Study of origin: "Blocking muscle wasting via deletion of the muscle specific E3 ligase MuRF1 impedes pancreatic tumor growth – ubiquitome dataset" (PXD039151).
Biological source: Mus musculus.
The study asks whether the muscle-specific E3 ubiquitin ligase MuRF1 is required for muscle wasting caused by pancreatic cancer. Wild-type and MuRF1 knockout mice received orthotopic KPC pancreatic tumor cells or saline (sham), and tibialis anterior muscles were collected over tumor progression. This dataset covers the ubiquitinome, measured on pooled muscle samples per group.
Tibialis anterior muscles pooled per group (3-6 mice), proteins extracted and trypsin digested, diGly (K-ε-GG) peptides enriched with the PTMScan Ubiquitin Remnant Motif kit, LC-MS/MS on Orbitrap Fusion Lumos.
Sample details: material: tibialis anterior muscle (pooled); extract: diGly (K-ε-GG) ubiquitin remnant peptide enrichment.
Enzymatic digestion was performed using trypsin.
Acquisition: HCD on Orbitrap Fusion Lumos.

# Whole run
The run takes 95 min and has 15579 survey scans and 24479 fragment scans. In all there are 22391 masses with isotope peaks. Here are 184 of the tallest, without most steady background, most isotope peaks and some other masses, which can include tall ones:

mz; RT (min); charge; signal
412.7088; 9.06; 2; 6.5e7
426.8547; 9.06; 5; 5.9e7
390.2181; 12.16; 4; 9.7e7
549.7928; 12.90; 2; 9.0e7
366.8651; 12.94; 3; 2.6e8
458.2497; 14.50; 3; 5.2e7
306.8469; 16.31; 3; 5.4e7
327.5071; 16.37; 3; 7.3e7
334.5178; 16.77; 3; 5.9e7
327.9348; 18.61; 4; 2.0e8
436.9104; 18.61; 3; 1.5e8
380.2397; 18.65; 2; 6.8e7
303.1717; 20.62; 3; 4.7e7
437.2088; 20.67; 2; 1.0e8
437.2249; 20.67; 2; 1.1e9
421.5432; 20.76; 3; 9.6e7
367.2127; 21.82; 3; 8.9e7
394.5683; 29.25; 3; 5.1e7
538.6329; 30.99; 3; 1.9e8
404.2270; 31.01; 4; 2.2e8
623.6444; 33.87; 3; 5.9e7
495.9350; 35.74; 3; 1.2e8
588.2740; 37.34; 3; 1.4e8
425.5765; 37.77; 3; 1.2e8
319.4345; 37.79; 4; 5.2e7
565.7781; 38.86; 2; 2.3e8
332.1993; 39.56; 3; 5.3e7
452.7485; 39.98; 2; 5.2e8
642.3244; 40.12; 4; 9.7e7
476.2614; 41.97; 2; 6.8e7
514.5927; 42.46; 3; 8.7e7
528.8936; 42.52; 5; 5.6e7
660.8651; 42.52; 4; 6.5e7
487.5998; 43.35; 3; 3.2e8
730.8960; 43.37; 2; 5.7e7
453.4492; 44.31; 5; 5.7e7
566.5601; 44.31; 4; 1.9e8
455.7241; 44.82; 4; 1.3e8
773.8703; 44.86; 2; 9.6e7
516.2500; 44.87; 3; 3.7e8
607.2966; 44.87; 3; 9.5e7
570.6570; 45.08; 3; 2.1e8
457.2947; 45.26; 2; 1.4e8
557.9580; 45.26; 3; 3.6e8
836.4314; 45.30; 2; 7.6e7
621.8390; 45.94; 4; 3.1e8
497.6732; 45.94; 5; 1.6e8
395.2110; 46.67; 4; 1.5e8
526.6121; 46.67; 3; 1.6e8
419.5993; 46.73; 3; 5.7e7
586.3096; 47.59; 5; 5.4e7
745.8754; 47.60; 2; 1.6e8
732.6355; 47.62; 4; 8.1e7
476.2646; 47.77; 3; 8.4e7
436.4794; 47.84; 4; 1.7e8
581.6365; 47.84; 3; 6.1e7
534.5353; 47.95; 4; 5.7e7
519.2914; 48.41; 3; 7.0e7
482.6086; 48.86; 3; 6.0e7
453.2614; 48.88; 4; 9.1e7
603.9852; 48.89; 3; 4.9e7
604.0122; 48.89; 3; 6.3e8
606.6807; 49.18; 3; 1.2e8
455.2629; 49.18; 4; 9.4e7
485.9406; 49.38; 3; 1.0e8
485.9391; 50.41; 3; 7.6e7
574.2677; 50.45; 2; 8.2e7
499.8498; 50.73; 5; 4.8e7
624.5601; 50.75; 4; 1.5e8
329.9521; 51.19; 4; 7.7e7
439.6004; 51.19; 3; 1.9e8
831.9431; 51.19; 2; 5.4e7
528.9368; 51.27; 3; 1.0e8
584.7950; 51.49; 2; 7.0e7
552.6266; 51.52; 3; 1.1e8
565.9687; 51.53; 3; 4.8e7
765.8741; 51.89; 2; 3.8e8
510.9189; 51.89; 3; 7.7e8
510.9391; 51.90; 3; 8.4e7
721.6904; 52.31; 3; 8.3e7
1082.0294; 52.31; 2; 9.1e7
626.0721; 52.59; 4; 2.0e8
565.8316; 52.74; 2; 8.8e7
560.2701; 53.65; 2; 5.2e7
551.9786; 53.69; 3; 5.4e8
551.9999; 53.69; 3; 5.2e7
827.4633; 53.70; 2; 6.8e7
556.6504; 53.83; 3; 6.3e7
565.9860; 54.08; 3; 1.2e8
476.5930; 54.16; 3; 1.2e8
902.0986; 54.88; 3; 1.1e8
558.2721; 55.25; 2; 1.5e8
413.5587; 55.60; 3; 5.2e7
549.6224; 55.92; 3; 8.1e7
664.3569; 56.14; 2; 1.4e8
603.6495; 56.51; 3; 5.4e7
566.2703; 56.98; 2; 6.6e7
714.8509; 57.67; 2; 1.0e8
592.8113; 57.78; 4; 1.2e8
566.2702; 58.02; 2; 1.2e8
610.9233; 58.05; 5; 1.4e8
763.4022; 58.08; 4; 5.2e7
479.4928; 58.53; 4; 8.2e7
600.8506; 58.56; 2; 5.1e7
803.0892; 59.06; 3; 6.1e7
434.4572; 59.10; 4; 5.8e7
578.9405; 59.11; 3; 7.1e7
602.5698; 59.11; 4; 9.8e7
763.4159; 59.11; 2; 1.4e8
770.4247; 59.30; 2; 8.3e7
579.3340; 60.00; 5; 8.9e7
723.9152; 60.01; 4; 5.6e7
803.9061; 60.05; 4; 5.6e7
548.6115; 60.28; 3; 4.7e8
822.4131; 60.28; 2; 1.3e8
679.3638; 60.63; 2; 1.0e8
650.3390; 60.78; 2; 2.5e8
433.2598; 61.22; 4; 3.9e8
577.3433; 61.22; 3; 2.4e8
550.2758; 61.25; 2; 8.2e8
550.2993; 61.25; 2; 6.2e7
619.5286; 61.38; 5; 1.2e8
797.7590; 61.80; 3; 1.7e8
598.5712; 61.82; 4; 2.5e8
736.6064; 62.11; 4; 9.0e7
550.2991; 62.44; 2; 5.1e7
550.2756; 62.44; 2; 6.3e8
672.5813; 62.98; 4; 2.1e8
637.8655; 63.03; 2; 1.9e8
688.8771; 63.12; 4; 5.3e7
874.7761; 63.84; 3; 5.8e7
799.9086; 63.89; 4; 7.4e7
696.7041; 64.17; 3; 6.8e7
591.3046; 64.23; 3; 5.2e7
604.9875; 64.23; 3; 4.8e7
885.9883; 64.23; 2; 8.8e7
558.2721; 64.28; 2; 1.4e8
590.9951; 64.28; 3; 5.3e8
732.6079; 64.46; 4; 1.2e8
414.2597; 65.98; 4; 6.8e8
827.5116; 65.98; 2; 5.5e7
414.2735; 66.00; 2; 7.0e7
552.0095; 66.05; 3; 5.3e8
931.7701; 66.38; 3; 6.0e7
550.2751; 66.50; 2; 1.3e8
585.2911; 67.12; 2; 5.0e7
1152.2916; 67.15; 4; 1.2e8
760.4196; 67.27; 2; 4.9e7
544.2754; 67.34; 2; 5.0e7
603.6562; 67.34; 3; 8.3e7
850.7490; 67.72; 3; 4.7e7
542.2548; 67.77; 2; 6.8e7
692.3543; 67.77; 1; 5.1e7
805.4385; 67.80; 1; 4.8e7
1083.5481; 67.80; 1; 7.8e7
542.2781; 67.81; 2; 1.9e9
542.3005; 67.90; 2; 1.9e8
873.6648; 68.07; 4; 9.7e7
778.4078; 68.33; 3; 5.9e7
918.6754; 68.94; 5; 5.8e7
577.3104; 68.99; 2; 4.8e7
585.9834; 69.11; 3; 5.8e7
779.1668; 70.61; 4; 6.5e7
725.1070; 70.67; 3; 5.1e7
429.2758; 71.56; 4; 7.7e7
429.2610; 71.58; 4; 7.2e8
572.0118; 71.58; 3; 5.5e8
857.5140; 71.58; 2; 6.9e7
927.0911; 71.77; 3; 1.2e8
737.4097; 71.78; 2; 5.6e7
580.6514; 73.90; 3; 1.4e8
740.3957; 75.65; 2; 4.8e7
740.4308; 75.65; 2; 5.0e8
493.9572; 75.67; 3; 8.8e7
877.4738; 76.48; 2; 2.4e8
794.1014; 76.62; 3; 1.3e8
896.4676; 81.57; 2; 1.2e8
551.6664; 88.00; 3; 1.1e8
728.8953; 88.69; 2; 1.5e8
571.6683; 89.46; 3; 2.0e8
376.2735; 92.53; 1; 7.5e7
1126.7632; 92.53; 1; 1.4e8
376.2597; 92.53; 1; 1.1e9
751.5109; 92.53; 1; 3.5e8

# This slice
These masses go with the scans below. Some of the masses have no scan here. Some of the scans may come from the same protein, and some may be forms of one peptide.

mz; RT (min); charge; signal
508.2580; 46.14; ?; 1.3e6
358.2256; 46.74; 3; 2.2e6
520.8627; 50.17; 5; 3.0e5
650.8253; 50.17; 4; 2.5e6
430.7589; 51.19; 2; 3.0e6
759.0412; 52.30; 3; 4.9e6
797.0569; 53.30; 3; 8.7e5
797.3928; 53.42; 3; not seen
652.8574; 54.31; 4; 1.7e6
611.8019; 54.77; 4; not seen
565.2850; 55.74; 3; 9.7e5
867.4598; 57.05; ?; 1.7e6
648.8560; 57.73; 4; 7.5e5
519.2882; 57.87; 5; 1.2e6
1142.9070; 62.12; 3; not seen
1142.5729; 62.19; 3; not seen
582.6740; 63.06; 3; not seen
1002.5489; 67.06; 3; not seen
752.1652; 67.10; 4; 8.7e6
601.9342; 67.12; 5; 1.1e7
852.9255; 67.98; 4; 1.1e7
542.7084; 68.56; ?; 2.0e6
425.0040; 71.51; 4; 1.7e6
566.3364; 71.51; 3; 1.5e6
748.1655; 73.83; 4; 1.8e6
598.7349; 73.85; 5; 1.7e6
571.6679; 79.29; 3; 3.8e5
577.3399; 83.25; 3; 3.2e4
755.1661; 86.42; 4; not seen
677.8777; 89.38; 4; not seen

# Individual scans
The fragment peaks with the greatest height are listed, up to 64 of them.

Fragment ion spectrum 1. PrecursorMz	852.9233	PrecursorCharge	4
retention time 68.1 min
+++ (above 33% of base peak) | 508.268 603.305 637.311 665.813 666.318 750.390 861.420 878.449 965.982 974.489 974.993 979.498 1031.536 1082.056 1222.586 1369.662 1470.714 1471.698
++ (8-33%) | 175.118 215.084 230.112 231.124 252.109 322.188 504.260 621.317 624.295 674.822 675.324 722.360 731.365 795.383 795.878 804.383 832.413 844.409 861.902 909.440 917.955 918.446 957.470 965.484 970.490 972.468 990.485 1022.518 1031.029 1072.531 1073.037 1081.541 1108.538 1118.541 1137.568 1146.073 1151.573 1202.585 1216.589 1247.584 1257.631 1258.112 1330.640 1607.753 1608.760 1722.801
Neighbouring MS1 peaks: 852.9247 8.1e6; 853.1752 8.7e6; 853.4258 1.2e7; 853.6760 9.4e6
Top hit: C(+39.99)VIKHPNGTQETILLNHTFNETQIEWFR (0.70) / none of these (0.30)
Source protein: Aconitate hydratase, mitochondrial (Aco2, Q99KI0), if the peptide is right
Ions assigned:
175.118 y1
322.188 y2
508.268 y3
637.311 y4
750.390 y5
878.449 y6
979.498 y7
1108.538 y8
1222.586 y9
1369.662 y10
1470.714 y11
1607.753 y12
804.383 y12++
861.420 y13++
917.955 y14++
974.489 y15++
1031.029 y16++
1081.541 y17++
1146.073 y18++
621.317 b5
832.413 b7
990.485 b9
1118.541 b10
1247.584 b11
624.295 b11++
674.822 b12++
731.365 b13++
844.409 b22+++
795.383 y12-H2O++
795.878 y12-NH3++
909.440 y14-NH3++
965.484 y15-H2O++
965.982 y15-NH3++
1022.518 y16-NH3++
1072.531 y17-H2O++
1073.037 y17-NH3++
1137.568 y18-NH3++
603.305 b5-H2O
972.468 b9-H2O
1330.640 b12-H2O
665.813 b12-H2O++
666.318 b12-NH3++
722.360 b13-H2O++
1257.631 b22-NH3++
1608.760 b27-H2O++
215.084 a2
230.112 internal TQ
252.109 internal NH
675.324 b12++ isotope
974.993 y15++ isotope
1031.536 y16++ isotope

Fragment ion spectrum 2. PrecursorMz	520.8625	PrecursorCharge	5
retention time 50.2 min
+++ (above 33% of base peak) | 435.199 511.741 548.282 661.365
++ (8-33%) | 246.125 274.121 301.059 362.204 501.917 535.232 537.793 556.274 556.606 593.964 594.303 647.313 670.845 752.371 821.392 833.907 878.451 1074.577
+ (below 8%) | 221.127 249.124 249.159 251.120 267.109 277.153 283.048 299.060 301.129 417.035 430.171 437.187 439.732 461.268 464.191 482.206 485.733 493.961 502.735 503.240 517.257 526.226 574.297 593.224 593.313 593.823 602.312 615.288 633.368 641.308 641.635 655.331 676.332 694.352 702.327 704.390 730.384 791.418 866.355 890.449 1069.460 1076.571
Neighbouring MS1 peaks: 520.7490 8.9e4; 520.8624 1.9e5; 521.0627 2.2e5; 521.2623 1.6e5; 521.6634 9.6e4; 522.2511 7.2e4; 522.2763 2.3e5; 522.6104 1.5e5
Top hit: RYDLLC(+57.02)LYYHEPVSSDKVSQK (0.99)
Source protein: Calsequestrin-2 (Casq2, O09161)
Ions assigned:
362.204 y3
461.268 y4
704.390 y6
791.418 y7
878.451 y8
439.732 y8++
1074.577 y10
537.793 y10++
602.312 y11++
670.845 y12++
752.371 y13++
501.917 y13+++
833.907 y14++
556.274 y14+++
890.449 y15++
593.964 y15+++
647.313 y16+++
435.199 b3
548.282 b4
661.365 b5
821.392 b6
593.313 y11-H2O++
633.368 a5
517.257 parent-H2O^5
246.125 internal LC(+57.02)-CO
249.159 internal LY-CO
267.109 internal HE
274.121 internal LC(+57.02)
277.153 internal LY
301.129 internal YH
430.171 internal YHE
437.187 internal C(+57.02)LY
464.191 internal YYH
556.606 y14+++ isotope
594.303 y15+++ isotope

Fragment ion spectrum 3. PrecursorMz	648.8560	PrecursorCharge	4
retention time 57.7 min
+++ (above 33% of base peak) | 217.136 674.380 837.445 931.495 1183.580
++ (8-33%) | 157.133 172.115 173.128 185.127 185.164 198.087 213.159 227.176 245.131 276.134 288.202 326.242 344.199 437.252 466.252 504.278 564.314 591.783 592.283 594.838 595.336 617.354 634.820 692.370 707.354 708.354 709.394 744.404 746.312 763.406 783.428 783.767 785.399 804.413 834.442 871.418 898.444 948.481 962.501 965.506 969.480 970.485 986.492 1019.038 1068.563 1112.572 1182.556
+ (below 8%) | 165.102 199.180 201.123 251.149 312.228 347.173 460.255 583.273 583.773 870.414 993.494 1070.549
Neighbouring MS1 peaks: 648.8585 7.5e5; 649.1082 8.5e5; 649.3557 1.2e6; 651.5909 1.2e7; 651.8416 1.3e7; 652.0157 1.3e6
Top hit: MIVIVLGHHLGKDFTPAAQAAFQK (0.90)
Source protein: Hemoglobin subunit beta-1 (Hbb-b1, P02088) (or a close relative)
Ions assigned:
564.314 y5
692.370 y6
763.406 y7
834.442 y8
931.495 y9
466.252 y9++
962.501 y18++
1019.038 y19++
1068.563 y20++
783.428 y22+++
245.131 b2
344.199 b3
217.136 a2
312.228 internal VIV
326.242 internal IVI
347.173 internal AFQ
783.767 y22+++ isotope

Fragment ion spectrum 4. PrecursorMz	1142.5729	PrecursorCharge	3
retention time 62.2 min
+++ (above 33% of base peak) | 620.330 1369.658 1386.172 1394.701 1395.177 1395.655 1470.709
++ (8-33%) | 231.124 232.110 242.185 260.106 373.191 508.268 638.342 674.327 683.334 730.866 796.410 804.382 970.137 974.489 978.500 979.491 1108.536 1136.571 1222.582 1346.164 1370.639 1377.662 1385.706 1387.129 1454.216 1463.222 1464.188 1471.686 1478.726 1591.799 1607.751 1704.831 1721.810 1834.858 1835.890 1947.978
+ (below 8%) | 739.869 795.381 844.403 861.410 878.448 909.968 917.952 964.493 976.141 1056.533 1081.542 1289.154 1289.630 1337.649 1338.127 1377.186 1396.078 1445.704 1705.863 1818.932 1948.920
Top hit: C(+57.02)VIKHPNGTQETILLNHTFNETQIEWFR (0.99)
Source protein: Aconitate hydratase, mitochondrial (Aco2, Q99KI0)
Ions assigned:
508.268 y3
878.448 y6
979.491 y7
1108.536 y8
1222.582 y9
1369.658 y10
1470.709 y11
1607.751 y12
804.382 y12++
1721.810 y13
861.410 y13++
1834.858 y14
917.952 y14++
1947.978 y15
974.489 y15++
1081.542 y17++
1289.154 y21++
1346.164 y22++
1394.701 y23++
1463.222 y24++
260.106 b2
373.191 b3
638.342 b5
683.334 b12++
1478.726 b13
739.869 b13++
1591.799 b14
796.410 b14++
1818.932 b16
909.968 b16++
978.500 b17++
795.381 y12-H2O++
1337.649 y22-NH3++
1385.706 y23-H2O++
1386.172 y23-NH3++
1454.216 y24-H2O++
620.330 b5-H2O
674.327 b12-H2O++
730.866 b13-H2O++
232.110 a2
1136.571 parent-H2O+++
242.185 internal IK

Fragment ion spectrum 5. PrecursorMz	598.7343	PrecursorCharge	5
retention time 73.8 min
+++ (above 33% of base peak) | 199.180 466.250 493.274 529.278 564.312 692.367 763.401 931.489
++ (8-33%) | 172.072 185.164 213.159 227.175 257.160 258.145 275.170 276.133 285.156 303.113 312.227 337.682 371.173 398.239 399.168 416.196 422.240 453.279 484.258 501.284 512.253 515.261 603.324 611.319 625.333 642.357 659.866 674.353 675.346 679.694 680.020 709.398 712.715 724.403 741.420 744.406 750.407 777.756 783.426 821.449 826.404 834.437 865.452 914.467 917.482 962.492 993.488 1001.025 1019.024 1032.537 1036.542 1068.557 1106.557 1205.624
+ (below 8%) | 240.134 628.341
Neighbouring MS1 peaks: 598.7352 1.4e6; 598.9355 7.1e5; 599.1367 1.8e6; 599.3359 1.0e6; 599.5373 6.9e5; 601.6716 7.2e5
Compared with scan 3, the neutral mass is about 397.24 Da heavier. The peaks in common include scan 3's y7, y8, y9, y9++, y18++, y19++, y20++ and y22+++. Moved by the same mass: that scan's b2 to 642.357 (b6 here).
Top hit: LLGNMIVIVLGHHLGKDFTPAAQAAFQK (0.99)
Source protein: Hemoglobin subunit beta-1 (Hbb-b1, P02088) (or a close relative)
Ions assigned:
275.170 y2
422.240 y3
493.274 y4
564.312 y5
692.367 y6
763.401 y7
834.437 y8
931.489 y9
466.250 y9++
1032.537 y10
865.452 y16++
962.492 y18++
1019.024 y19++
679.694 y19+++
1068.557 y20++
712.715 y20+++
750.407 y21+++
783.426 y22+++
227.175 b2
398.239 b4
529.278 b5
642.357 b6
741.420 b7
257.160 y2-H2O
258.145 y2-NH3
675.346 y6-NH3
914.467 y9-NH3
512.253 b5-NH3
625.333 b6-NH3
724.403 b7-NH3
199.180 a2
501.284 a5
172.072 internal GN
185.164 internal IV-CO
213.159 internal IV
240.134 internal PAA
276.133 internal FQ
285.156 internal LGN
303.113 internal GNM
312.227 internal VIV
416.196 internal LGNM

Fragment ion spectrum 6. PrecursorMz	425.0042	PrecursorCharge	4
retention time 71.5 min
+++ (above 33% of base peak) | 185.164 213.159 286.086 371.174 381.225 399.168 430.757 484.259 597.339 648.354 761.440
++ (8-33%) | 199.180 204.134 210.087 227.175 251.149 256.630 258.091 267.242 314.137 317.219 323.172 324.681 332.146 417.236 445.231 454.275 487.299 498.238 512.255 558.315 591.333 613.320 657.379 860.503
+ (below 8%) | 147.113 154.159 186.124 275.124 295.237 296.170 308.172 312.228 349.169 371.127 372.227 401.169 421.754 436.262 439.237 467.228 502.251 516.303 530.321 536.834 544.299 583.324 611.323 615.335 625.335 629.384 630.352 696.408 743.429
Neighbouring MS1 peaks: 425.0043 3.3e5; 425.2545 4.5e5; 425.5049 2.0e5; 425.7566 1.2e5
Top hit: LLGN(-17.03)MIVIVLGHHLGK (0.70) / none of these (0.30)
Source protein: Hemoglobin subunit beta-1 (Hbb-b1, P02088) (or a close relative), if the peptide is right
Ions assigned:
147.113 y1
204.134 y2
317.219 y3
454.275 y4
591.333 y5
296.170 y5++
648.354 y6
324.681 y6++
761.440 y7
381.225 y7++
860.503 y8
430.757 y8++
487.299 y9++
536.834 y10++
227.175 b2
512.255 b5
625.335 b6
186.124 y2-H2O
436.262 y4-H2O
199.180 a2
484.259 a5
597.339 a6
286.086 internal GN(-17.03)M
308.172 internal LGH
312.228 internal VIV
332.146 internal GHH
399.168 internal LGN(-17.03)M
445.231 internal LGHH

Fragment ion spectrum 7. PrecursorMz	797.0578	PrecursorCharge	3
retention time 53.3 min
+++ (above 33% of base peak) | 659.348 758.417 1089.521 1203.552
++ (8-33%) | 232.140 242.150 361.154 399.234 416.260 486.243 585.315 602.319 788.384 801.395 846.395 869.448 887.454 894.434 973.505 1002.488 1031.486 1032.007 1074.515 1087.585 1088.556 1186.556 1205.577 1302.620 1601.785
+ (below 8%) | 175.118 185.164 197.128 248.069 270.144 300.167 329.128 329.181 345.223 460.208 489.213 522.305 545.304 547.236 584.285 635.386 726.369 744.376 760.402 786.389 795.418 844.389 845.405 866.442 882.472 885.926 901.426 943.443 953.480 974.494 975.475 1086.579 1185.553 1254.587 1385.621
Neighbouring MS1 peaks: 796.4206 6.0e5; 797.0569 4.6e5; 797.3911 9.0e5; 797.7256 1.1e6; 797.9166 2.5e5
Top hit: AAVSC(+57.02)LWGK(+114.04)VNSDEVGGEALGR (0.99)
Source protein: Hemoglobin subunit beta-1 (Hbb-b1, P02088) (or a close relative)
Ions assigned:
175.118 y1
232.140 y2
345.223 y3
416.260 y4
545.304 y5
602.319 y6
659.348 y7
758.417 y8
887.454 y9
1002.488 y10
1089.521 y11
1203.552 y12
1302.620 y13
1601.785 y15
801.395 y15++
1074.515 y19++
242.150 b3
329.181 b4
489.213 b5
788.384 b7
845.405 b8
894.434 b16++
399.234 y4-NH3
869.448 y9-H2O
1185.553 y12-H2O
584.285 b6-H2O
248.069 internal SC(+57.02)
300.167 internal GK(+114.04)
361.154 internal SC(+57.02)L
486.243 internal WGK(+114.04)
547.236 internal SC(+57.02)LW
585.315 internal WGK(+114.04)V

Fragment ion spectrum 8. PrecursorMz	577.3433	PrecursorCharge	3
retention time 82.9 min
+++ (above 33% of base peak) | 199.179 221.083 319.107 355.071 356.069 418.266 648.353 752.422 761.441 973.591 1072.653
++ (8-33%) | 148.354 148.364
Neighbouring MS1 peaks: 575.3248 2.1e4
Top hit: LLGNM(+15.99)IVIVLGHHLGK (0.90)
Source protein: Hemoglobin subunit beta-1 (Hbb-b1, P02088) (or a close relative)
Ions assigned:
648.353 y6
761.441 y7
973.591 y9
1072.653 y10
752.422 y14++
199.179 a2
319.107 internal GNM(+15.99)

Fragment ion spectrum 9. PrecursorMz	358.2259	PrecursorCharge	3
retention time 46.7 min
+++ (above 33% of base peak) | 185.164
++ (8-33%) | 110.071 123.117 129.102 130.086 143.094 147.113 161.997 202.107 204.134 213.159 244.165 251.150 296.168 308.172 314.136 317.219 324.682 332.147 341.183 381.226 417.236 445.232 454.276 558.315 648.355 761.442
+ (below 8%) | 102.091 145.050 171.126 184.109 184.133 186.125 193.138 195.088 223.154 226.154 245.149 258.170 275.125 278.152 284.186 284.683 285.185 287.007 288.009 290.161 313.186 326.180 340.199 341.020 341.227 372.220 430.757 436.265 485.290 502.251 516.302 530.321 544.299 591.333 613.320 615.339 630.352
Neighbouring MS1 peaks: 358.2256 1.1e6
Top hit: VIVLGHHLGK (0.99)
Source protein: Hemoglobin subunit beta-1 (Hbb-b1, P02088) (or a close relative)
Ions assigned:
147.113 y1
204.134 y2
317.219 y3
454.276 y4
591.333 y5
296.168 y5++
648.355 y6
324.682 y6++
761.442 y7
381.226 y7++
430.757 y8++
213.159 b2
129.102 y1-H2O
130.086 y1-NH3
186.125 y2-H2O
436.265 y4-H2O
185.164 a2
195.088 internal GH
223.154 internal HL-CO
251.150 internal HL
275.125 internal HH
308.172 internal LGH
332.147 internal GHH
445.232 internal LGHH
110.071 immonium H

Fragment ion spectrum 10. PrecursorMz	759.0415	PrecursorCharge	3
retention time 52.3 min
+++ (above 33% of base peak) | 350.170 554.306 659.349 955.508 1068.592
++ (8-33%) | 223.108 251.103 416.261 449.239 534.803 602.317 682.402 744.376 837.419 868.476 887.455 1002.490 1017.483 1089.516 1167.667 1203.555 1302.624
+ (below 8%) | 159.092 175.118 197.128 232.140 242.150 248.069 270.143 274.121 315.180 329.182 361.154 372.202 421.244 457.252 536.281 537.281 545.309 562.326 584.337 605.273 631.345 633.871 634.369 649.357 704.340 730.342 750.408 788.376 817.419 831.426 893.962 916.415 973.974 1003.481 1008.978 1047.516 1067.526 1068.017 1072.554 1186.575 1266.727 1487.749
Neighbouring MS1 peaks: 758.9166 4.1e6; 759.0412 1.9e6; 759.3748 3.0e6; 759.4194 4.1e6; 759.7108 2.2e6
Relative to scan 7, the neutral mass is about 114.05 Da lighter. The peaks in common include scan 7's y5, y6, y7, y9, y10, y11, y12 and y13. Moved by the same mass, divided by the ion's charge: scan 7's y15 to 1487.749, y15++ to 744.376, y19++ to 1017.483.
Top hit: AAVSC(+57.02)LWGKVNSDEVGGEALGR (0.99)
Source protein: Hemoglobin subunit beta-1 (Hbb-b1, P02088) (or a close relative)
Ions assigned:
175.118 y1
232.140 y2
416.261 y4
545.309 y5
602.317 y6
659.349 y7
887.455 y9
1002.490 y10
1089.516 y11
1203.555 y12
1302.624 y13
1487.749 y15
744.376 y15++
837.419 y16++
893.962 y17++
973.974 y18++
1017.483 y19++
242.150 b3
329.182 b4
788.376 b7
1072.554 b10
1008.978 y19-NH3++
361.154 internal SC(+57.02)L
372.202 internal WGK
159.092 immonium W
Probable second peptide in the scan: SYVVLSWKPPGQR (2+, m/z 758.92): b2 251.103, b3 350.170, b4 449.239, y4 457.252, y5 554.306, b5 562.326, b6 649.357, y6 682.402, y7 868.476, y8 955.508, y9 1068.592, y10 1167.667, y11 1266.727

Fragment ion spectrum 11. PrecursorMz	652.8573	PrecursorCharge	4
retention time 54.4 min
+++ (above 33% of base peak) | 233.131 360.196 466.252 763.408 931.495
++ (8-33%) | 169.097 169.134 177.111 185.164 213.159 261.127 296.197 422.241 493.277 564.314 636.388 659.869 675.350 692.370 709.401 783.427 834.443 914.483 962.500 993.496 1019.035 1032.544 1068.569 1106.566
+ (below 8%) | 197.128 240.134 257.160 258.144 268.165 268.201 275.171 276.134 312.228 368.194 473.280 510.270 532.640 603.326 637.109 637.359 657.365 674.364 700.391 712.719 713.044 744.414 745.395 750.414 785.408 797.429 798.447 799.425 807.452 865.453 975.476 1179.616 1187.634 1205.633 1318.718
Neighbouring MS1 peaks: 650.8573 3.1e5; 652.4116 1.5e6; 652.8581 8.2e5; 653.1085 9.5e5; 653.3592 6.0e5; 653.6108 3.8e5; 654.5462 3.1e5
Compared with scan 3, the neutral mass is about 16.01 Da heavier. Shared peaks include that scan's y7, y8, y9, y9++, y18++, y19++, y20++ and y22+++. Moved by the same mass: that scan's b3 to 360.196.
Top hit: M(+15.99)IVIVLGHHLGKDFTPAAQAAFQK (0.99)
Source protein: Hemoglobin subunit beta-1 (Hbb-b1, P02088) (or a close relative)
Ions assigned:
275.171 y2
422.241 y3
493.277 y4
564.314 y5
692.370 y6
763.408 y7
834.443 y8
931.495 y9
466.252 y9++
1032.544 y10
1179.616 y11
865.453 y16++
962.500 y18++
1019.035 y19++
1068.569 y20++
712.719 y20+++
750.414 y21+++
783.427 y22+++
261.127 b2
360.196 b3
473.280 b4
257.160 y2-H2O
258.144 y2-NH3
675.350 y6-NH3
914.483 y9-NH3
197.128 b2-CH4SO
296.197 b3-CH4SO
233.131 a2
169.097 internal PA
185.164 internal IV-CO
213.159 internal IV
240.134 internal PAA
276.134 internal FQ
312.228 internal VIV
368.194 internal PAAQ
510.270 internal PAAQAA

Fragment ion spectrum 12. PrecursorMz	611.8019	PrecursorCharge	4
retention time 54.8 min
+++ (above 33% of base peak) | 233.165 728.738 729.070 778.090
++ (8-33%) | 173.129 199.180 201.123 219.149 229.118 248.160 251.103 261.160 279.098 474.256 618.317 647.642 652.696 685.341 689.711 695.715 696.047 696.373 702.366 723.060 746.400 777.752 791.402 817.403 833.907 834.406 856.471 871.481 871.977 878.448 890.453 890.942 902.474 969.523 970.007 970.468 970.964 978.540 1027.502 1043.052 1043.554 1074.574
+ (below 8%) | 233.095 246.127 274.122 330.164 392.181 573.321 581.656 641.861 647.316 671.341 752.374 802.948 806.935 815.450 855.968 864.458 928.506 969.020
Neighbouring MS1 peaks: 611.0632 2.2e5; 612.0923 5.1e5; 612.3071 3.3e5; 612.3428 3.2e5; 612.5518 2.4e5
Against scan 2, this peptide measures about 156.10 Da lighter. The peaks in common include that scan's y8, y10, y13++, y14++, y15++ and y16+++. Moved by the same mass: that scan's b3 to 279.098 (b2 here), b4 to 392.181 (b3 here).
Top hit: YDLLC(+57.02)LYYHEPVSSDKVSQK (0.90)
Source protein: Calsequestrin-2 (Casq2, O09161)
Ions assigned:
878.448 y8
1074.574 y10
752.374 y13++
833.907 y14++
890.453 y15++
970.468 y16++
647.316 y16+++
279.098 b2
392.181 b3
251.103 a2
834.406 y14++ isotope
970.964 y16++ isotope
Probable second peptide in the scan: LFVETLHITKTMKSIEVPETK (4+, m/z 611.84): y2 248.160, b2 261.160, y4 474.256, y5 573.321, y6 702.366, y7 815.450

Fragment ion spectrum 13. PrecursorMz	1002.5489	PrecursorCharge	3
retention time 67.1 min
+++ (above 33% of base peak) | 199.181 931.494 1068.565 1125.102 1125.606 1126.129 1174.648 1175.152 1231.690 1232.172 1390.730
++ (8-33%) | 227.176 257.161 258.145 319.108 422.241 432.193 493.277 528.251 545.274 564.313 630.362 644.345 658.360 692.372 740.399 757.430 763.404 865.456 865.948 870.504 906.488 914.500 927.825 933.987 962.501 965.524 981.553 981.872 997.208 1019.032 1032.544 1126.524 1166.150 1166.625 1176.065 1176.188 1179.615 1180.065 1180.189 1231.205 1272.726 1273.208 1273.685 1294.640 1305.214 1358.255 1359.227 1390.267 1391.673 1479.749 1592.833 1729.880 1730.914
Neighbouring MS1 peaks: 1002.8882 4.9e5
Relative to scan 5, this peptide measures about 15.99 Da heavier. Shared peaks include scan 5's y6, y7, y9, y10, y16++, y18++, y19++ and y20++. Shifted by that mass: scan 5's b5 to 545.274, b6 to 658.360.
Top hit: LLGNM(+15.99)IVIVLGHHLGKDFTPAAQAAFQK (0.99)
Source protein: Hemoglobin subunit beta-1 (Hbb-b1, P02088) (or a close relative)
Ions assigned:
422.241 y3
493.277 y4
564.313 y5
692.372 y6
763.404 y7
931.494 y9
1032.544 y10
1179.615 y11
1294.640 y12
1479.749 y14
1592.833 y15
1729.880 y16
865.456 y16++
933.987 y17++
962.501 y18++
1019.032 y19++
1068.565 y20++
1125.102 y21++
1174.648 y22++
1231.205 y23++
227.176 b2
545.274 b5
658.360 b6
757.430 b7
870.504 b8
257.161 y2-H2O
258.145 y2-NH3
1166.150 y22-NH3++
528.251 b5-NH3
740.399 b7-NH3
630.362 b12-NH3++
199.181 a2
319.108 internal GNM(+15.99)
432.193 internal LGNM(+15.99)
1125.606 y21++ isotope
1175.152 y22++ isotope

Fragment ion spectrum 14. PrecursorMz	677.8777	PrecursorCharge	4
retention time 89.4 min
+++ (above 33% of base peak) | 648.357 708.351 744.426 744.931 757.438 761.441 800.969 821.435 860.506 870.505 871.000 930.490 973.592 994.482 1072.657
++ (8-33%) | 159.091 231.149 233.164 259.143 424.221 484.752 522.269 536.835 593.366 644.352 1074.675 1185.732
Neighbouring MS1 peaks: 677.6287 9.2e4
Relative to scan 8, the neutral mass is about 978.47 Da heavier. Recurring here: scan 8's y6, y7, y9 and y10.
Top hit: HVDPENFRLLGNMIVIVLGHHLGK (0.90)
Source protein: Hemoglobin subunit beta-1 (Hbb-b1, P02088) (or a close relative)
Ions assigned:
648.357 y6
761.441 y7
860.506 y8
973.592 y9
1072.657 y10
536.835 y10++
1185.732 y11
593.366 y11++
744.426 y14++
800.969 y15++
744.931 y14++ isotope

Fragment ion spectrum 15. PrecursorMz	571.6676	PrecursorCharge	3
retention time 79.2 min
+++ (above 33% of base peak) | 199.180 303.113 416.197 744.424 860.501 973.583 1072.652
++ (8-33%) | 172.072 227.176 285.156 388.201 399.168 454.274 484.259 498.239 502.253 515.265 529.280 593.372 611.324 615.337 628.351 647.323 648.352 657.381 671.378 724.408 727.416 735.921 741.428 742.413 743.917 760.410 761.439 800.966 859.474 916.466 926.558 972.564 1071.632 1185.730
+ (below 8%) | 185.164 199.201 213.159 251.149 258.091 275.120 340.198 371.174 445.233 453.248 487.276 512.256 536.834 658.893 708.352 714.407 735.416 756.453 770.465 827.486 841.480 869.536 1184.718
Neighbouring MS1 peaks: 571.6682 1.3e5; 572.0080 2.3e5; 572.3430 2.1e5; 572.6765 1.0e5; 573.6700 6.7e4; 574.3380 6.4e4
Against scan 8, the neutral mass is about 17.03 Da lighter. Shared peaks include that scan's y6, y7, y9 and y10. Shifted by that mass, divided by the ion's charge: that scan's y14++ to 743.917.
Top hit: LLGN(-17.03)M(+15.99)IVIVLGHHLGK (0.75) / none of these (0.25)
Source protein: Hemoglobin subunit beta-1 (Hbb-b1, P02088) (or a close relative), if the peptide is right
Ions assigned:
454.274 y4
648.352 y6
761.439 y7
860.501 y8
973.583 y9
1072.652 y10
536.834 y10++
1185.730 y11
593.372 y11++
743.917 y14++
227.176 b2
199.180 a2
185.164 internal IV-CO
213.159 internal IV
251.149 internal HL
275.120 internal HH

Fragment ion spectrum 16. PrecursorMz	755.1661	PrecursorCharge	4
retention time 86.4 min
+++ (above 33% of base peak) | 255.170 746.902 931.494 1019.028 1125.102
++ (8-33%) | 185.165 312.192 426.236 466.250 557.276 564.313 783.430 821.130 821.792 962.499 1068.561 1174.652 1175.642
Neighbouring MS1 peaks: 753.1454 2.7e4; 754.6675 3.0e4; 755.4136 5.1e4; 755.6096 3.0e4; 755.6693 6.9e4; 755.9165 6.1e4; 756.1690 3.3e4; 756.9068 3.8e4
Top hit: (+27.99)-LLGNMIVIVLGHHLGKDFTPAAQAAFQK (0.35) / none of these (0.65)
Source protein: Hemoglobin subunit beta-1 (Hbb-b1, P02088) (or a close relative), if the peptide is right
Ions assigned:
564.313 y5
931.494 y9
466.250 y9++
962.499 y18++
1019.028 y19++
1068.561 y20++
1125.102 y21++
1174.652 y22++
783.430 y22+++
821.130 y23+++
255.170 b2
312.192 b3
426.236 b4
557.276 b5

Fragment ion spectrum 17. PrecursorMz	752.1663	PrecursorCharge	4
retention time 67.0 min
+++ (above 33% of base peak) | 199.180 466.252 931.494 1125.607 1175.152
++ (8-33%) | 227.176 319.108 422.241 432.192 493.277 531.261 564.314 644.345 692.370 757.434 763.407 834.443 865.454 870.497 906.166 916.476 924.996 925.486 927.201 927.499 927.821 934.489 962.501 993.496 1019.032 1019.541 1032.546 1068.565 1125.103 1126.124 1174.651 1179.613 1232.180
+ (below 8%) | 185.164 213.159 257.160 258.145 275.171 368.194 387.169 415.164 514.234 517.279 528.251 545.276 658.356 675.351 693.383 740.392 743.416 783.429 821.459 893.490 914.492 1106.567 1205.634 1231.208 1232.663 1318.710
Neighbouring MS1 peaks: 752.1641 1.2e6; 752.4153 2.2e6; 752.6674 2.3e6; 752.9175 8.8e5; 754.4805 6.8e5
The same neutral mass as scan 13, at another charge and at about the same time. Shared peaks include scan 13's y11, y16++, y18++, y19++, y20++, y21++, y22++ and y23++.
Top hit: LLGNM(+15.99)IVIVLGHHLGKDFTPAAQAAFQK (0.99)
Source protein: Hemoglobin subunit beta-1 (Hbb-b1, P02088) (or a close relative)
Ions assigned:
275.171 y2
422.241 y3
493.277 y4
564.314 y5
692.370 y6
763.407 y7
834.443 y8
931.494 y9
466.252 y9++
1032.546 y10
1179.613 y11
740.392 y14++
865.454 y16++
962.501 y18++
1019.032 y19++
1068.565 y20++
1125.103 y21++
1174.651 y22++
783.429 y22+++
1231.208 y23++
227.176 b2
545.276 b5
658.356 b6
757.434 b7
870.497 b8
257.160 y2-H2O
258.145 y2-NH3
675.351 y6-NH3
924.996 y17-H2O++
925.486 y17-NH3++
528.251 b5-NH3
199.180 a2
517.279 a5
185.164 internal IV-CO
213.159 internal IV
319.108 internal GNM(+15.99)
368.194 internal PAAQ
432.192 internal LGNM(+15.99)
1019.541 y19++ isotope
1125.607 y21++ isotope
1175.152 y22++ isotope

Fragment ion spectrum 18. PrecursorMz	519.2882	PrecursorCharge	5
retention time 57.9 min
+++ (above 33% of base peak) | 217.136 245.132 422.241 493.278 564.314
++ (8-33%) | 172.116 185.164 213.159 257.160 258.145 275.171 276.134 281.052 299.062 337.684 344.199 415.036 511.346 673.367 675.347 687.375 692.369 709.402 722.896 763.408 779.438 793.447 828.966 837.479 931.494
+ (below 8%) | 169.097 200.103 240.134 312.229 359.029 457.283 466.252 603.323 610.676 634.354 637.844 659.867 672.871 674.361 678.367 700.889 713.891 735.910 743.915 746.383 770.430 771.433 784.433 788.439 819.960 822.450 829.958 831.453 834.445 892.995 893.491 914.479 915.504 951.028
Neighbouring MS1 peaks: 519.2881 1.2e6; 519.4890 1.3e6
Same neutral mass as scan 3, at another charge and at about the same time. Recurring here: that scan's b2, b3, y5, y6, y7, y8, y9 and y9++.
Top hit: MIVIVLGHHLGKDFTPAAQAAFQK (0.90)
Source protein: Hemoglobin subunit beta-1 (Hbb-b1, P02088) (or a close relative)
Ions assigned:
275.171 y2
422.241 y3
493.278 y4
564.314 y5
692.369 y6
763.408 y7
834.445 y8
931.494 y9
466.252 y9++
245.132 b2
344.199 b3
457.283 b4
831.453 b15++
915.504 b17++
610.676 b17+++
951.028 b18++
634.354 b18+++
257.160 y2-H2O
258.145 y2-NH3
675.347 y6-NH3
746.383 y7-NH3
914.479 y9-NH3
822.450 b15-H2O++
217.136 a2
169.097 internal PA
185.164 internal IV-CO
200.103 internal AQ
213.159 internal IV
240.134 internal PAA
276.134 internal FQ
312.229 internal VIV

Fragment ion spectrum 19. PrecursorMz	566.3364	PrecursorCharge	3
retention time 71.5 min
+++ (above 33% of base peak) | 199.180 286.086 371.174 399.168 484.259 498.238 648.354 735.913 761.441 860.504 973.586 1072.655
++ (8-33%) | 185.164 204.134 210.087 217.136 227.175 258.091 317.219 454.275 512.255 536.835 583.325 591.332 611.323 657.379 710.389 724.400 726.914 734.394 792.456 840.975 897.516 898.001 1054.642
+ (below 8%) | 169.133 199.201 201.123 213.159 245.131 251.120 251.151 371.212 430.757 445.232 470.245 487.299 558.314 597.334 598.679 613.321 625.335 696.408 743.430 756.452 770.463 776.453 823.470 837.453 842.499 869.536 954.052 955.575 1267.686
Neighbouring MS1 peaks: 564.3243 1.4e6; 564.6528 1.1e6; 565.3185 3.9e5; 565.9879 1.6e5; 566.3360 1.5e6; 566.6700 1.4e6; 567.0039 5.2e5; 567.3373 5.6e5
Relative to scan 8, the neutral mass is about 33.02 Da lighter. The peaks in common include scan 8's y6, y7, y9 and y10. Moved by the same mass, divided by the ion's charge: scan 8's y14++ to 735.913.
Top hit: LLGN(-17.03)MIVIVLGHHLGK (0.70) / none of these (0.30)
Source protein: Hemoglobin subunit beta-1 (Hbb-b1, P02088) (or a close relative), if the peptide is right
Ions assigned:
204.134 y2
317.219 y3
454.275 y4
591.332 y5
648.354 y6
761.441 y7
860.504 y8
430.757 y8++
973.586 y9
487.299 y9++
1072.655 y10
536.835 y10++
735.913 y14++
792.456 y15++
227.175 b2
512.255 b5
625.335 b6
724.400 b7
199.180 a2
484.259 a5
696.408 a7
185.164 internal IV-CO
213.159 internal IV
217.136 internal MI-CO
245.131 internal MI
251.151 internal HL
286.086 internal GN(-17.03)M
399.168 internal LGN(-17.03)M
445.232 internal LGHH

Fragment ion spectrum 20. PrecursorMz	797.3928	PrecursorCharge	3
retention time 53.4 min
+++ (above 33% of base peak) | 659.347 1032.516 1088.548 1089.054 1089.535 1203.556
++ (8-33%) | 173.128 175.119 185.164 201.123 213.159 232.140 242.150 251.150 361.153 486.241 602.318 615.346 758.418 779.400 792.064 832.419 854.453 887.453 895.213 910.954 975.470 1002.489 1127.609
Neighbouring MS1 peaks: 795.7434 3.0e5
Top hit: AAVSC(+57.02)LWGK(+114.04)VNSDEVGGEALGR at M+1 (0.90)
Source protein: Hemoglobin subunit beta-1 (Hbb-b1, P02088) (or a close relative)
Ions assigned:
175.119 y1
232.140 y2
602.318 y6
659.347 y7
758.418 y8
887.453 y9
1002.489 y10
1089.535 y11
1203.556 y12
242.150 b3
361.153 internal SC(+57.02)L

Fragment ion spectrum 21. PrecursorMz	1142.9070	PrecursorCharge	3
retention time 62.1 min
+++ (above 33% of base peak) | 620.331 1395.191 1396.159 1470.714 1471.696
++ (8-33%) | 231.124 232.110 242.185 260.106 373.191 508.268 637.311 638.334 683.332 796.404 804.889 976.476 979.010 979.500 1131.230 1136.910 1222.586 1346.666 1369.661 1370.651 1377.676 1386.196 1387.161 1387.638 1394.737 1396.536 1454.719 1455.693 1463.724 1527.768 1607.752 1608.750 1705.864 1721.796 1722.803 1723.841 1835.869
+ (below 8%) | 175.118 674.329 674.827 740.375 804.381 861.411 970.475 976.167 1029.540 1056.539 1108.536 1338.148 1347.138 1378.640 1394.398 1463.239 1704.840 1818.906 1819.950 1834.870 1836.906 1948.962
Relative to scan 4, the neutral mass is about 1.00 Da heavier. Shared peaks include that scan's y3, y7, y8, y9, y10, y11, y12 and y12++. Moved by the same mass, divided by the ion's charge: scan 4's b16 to 1819.950, b17++ to 979.010, y13 to 1722.803, y14 to 1835.869, y15 to 1948.962.
Top hit: C(+57.02)VIKHPNGTQETILLN(+0.98)HTFNETQIEWFR (0.55) / C(+57.02)VIKHPN(+0.98)GTQETILLNHTFNETQIEWFR (0.25) / C(+57.02)VIKHPNGTQ(+0.98)ETILLNHTFNETQIEWFR (0.05)
Positional isomers that this scan does not fully resolve.
Source protein: Aconitate hydratase, mitochondrial (Aco2, Q99KI0)
Ions assigned (best match):
175.118 y1
508.268 y3
637.311 y4
979.500 y7
1108.536 y8
1222.586 y9
1369.661 y10
1470.714 y11
1607.752 y12
804.381 y12++
1722.803 y13
1835.869 y14
1948.962 y15
1346.666 y22++
1395.191 y23++
1463.724 y24++
1527.768 y25++
1056.539 y26+++
260.106 b2
373.191 b3
638.334 b5
683.332 b12++
796.404 b14++
1819.950 b16
979.010 b17++
1029.540 b18++
861.411 y6-NH3
1338.148 y22-NH3++
1386.196 y23-H2O++
1454.719 y24-H2O++
620.331 b5-H2O
674.329 b12-H2O++
674.827 b12-NH3++
970.475 b17-NH3++
1387.161 b24-NH3++
232.110 a2
1136.910 parent-H2O+++
242.185 internal IK
804.889 y12++ isotope
1608.750 y12 isotope

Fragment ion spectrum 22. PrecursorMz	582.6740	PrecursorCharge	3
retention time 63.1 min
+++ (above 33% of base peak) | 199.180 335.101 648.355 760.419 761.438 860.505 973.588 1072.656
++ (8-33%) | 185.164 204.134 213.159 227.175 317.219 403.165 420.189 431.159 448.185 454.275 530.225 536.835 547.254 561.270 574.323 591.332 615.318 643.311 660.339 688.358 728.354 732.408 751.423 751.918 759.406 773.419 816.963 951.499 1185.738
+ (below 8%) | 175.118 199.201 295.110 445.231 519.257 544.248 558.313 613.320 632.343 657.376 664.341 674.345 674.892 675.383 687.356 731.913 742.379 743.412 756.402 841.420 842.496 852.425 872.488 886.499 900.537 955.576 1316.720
Relative to scan 8, the neutral mass is about 15.99 Da heavier. The peaks in common include scan 8's y6, y7, y9 and y10. Moved by the same mass, divided by the ion's charge: scan 8's y14++ to 760.419.
Top hit: LLGNM(+31.99)IVIVLGHHLGK (0.90)
Source protein: Hemoglobin subunit beta-1 (Hbb-b1, P02088) (or a close relative)
Ions assigned:
204.134 y2
317.219 y3
454.275 y4
591.332 y5
648.355 y6
761.438 y7
860.505 y8
973.588 y9
1072.656 y10
536.835 y10++
1185.738 y11
674.892 y12++
731.913 y13++
760.419 y14++
816.963 y15++
227.175 b2
561.270 b5
674.345 b6
773.419 b7
886.499 b8
544.248 b5-NH3
756.402 b7-NH3
199.180 a2
185.164 internal IV-CO
213.159 internal IV
335.101 internal GNM(+31.99)
445.231 internal LGHH
448.185 internal LGNM(+31.99)

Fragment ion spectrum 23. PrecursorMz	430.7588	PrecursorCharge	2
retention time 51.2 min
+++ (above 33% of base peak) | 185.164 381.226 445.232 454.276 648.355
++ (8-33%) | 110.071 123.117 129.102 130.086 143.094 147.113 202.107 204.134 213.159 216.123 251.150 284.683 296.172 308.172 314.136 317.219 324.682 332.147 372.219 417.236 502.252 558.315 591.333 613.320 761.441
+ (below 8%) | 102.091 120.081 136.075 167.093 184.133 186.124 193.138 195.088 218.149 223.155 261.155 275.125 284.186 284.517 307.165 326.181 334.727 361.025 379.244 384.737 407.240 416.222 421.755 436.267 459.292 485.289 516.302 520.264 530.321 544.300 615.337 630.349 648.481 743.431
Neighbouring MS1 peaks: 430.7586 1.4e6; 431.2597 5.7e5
Compared with scan 9, this peptide measures about 212.15 Da lighter. Recurring here: that scan's y3, y4, y5, y5++, y6, y6++, y7 and y7++.
Top hit: VLGHHLGK (0.99)
Source protein: Hemoglobin subunit beta-1 (Hbb-b1, P02088) (or a close relative)
Ions assigned:
147.113 y1
204.134 y2
317.219 y3
454.276 y4
591.333 y5
296.172 y5++
648.355 y6
324.682 y6++
761.441 y7
381.226 y7++
213.159 b2
407.240 b4
544.300 b5
129.102 y1-H2O
130.086 y1-NH3
186.124 y2-H2O
436.267 y4-H2O
185.164 a2
379.244 a4
516.302 a5
421.755 parent-H2O++
167.093 internal GH-CO
195.088 internal GH
223.155 internal HL-CO
251.150 internal HL
275.125 internal HH
308.172 internal LGH
332.147 internal GHH
445.232 internal LGHH
110.071 immonium H

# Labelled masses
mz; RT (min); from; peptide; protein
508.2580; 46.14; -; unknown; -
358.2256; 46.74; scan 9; VIVLGHHLGK; Hbb-b1 (or a close relative)
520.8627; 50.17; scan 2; RYDLLC(+57.02)LYYHEPVSSDKVSQK; Casq2
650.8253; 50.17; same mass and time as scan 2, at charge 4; RYDLLC(+57.02)LYYHEPVSSDKVSQK; Casq2
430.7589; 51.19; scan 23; VLGHHLGK; Hbb-b1 (or a close relative)
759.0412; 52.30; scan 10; AAVSC(+57.02)LWGKVNSDEVGGEALGR; Hbb-b1 (or a close relative)
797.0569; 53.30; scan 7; AAVSC(+57.02)LWGK(+114.04)VNSDEVGGEALGR; Hbb-b1 (or a close relative)
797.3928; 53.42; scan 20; AAVSC(+57.02)LWGK(+114.04)VNSDEVGGEALGR at M+1; Hbb-b1 (or a close relative)
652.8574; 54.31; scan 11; M(+15.99)IVIVLGHHLGKDFTPAAQAAFQK; Hbb-b1 (or a close relative)
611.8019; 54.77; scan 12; YDLLC(+57.02)LYYHEPVSSDKVSQK; Casq2
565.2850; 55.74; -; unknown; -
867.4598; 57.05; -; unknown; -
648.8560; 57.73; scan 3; MIVIVLGHHLGKDFTPAAQAAFQK; Hbb-b1 (or a close relative)
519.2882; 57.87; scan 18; MIVIVLGHHLGKDFTPAAQAAFQK; Hbb-b1 (or a close relative)
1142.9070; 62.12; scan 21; C(+57.02)VIKHPNGTQETILLN(+0.98)HTFNETQIEWFR (site uncertain); Aco2
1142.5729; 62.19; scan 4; C(+57.02)VIKHPNGTQETILLNHTFNETQIEWFR; Aco2
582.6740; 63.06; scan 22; LLGNM(+31.99)IVIVLGHHLGK; Hbb-b1 (or a close relative)
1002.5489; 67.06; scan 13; LLGNM(+15.99)IVIVLGHHLGKDFTPAAQAAFQK; Hbb-b1 (or a close relative)
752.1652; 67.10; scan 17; LLGNM(+15.99)IVIVLGHHLGKDFTPAAQAAFQK; Hbb-b1 (or a close relative)
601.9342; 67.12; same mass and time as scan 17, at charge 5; LLGNM(+15.99)IVIVLGHHLGKDFTPAAQAAFQK; Hbb-b1 (or a close relative)
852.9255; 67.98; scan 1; C(+39.99)VIKHPNGTQETILLNHTFNETQIEWFR (uncertain); Aco2, if the peptide is right
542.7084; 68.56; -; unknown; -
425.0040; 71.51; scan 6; LLGN(-17.03)MIVIVLGHHLGK (uncertain); Hbb-b1 (or a close relative), if the peptide is right
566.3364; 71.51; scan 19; LLGN(-17.03)MIVIVLGHHLGK (uncertain); Hbb-b1 (or a close relative), if the peptide is right
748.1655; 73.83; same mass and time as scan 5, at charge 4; LLGNMIVIVLGHHLGKDFTPAAQAAFQK; Hbb-b1 (or a close relative)
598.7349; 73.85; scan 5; LLGNMIVIVLGHHLGKDFTPAAQAAFQK; Hbb-b1 (or a close relative)
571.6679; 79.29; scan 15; LLGN(-17.03)M(+15.99)IVIVLGHHLGK (uncertain); Hbb-b1 (or a close relative), if the peptide is right
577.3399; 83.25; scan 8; LLGNM(+15.99)IVIVLGHHLGK; Hbb-b1 (or a close relative)
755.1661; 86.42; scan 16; (+27.99)-LLGNMIVIVLGHHLGKDFTPAAQAAFQK (only a guess); Hbb-b1 (or a close relative), if the peptide is right
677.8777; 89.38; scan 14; HVDPENFRLLGNMIVIVLGHHLGK; Hbb-b1 (or a close relative)

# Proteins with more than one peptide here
- Scans 2 and 12: 2 peptides of Calsequestrin-2 (Casq2, O09161). These scans cover residues 48-68 of its 415 residues.
- Scans 3, 5, 7, 8, 9, 10, 11, 13, 14, 17, 18, 20, 22 and 23: 7 peptides of Hemoglobin subunit beta-1 (Hbb-b1, P02088). These scans cover residues 10-31 and 98-133 of its 147 residues. 2 of the peptides could also come from a close relative. Scans 6, 15, 16 and 19 may belong here too.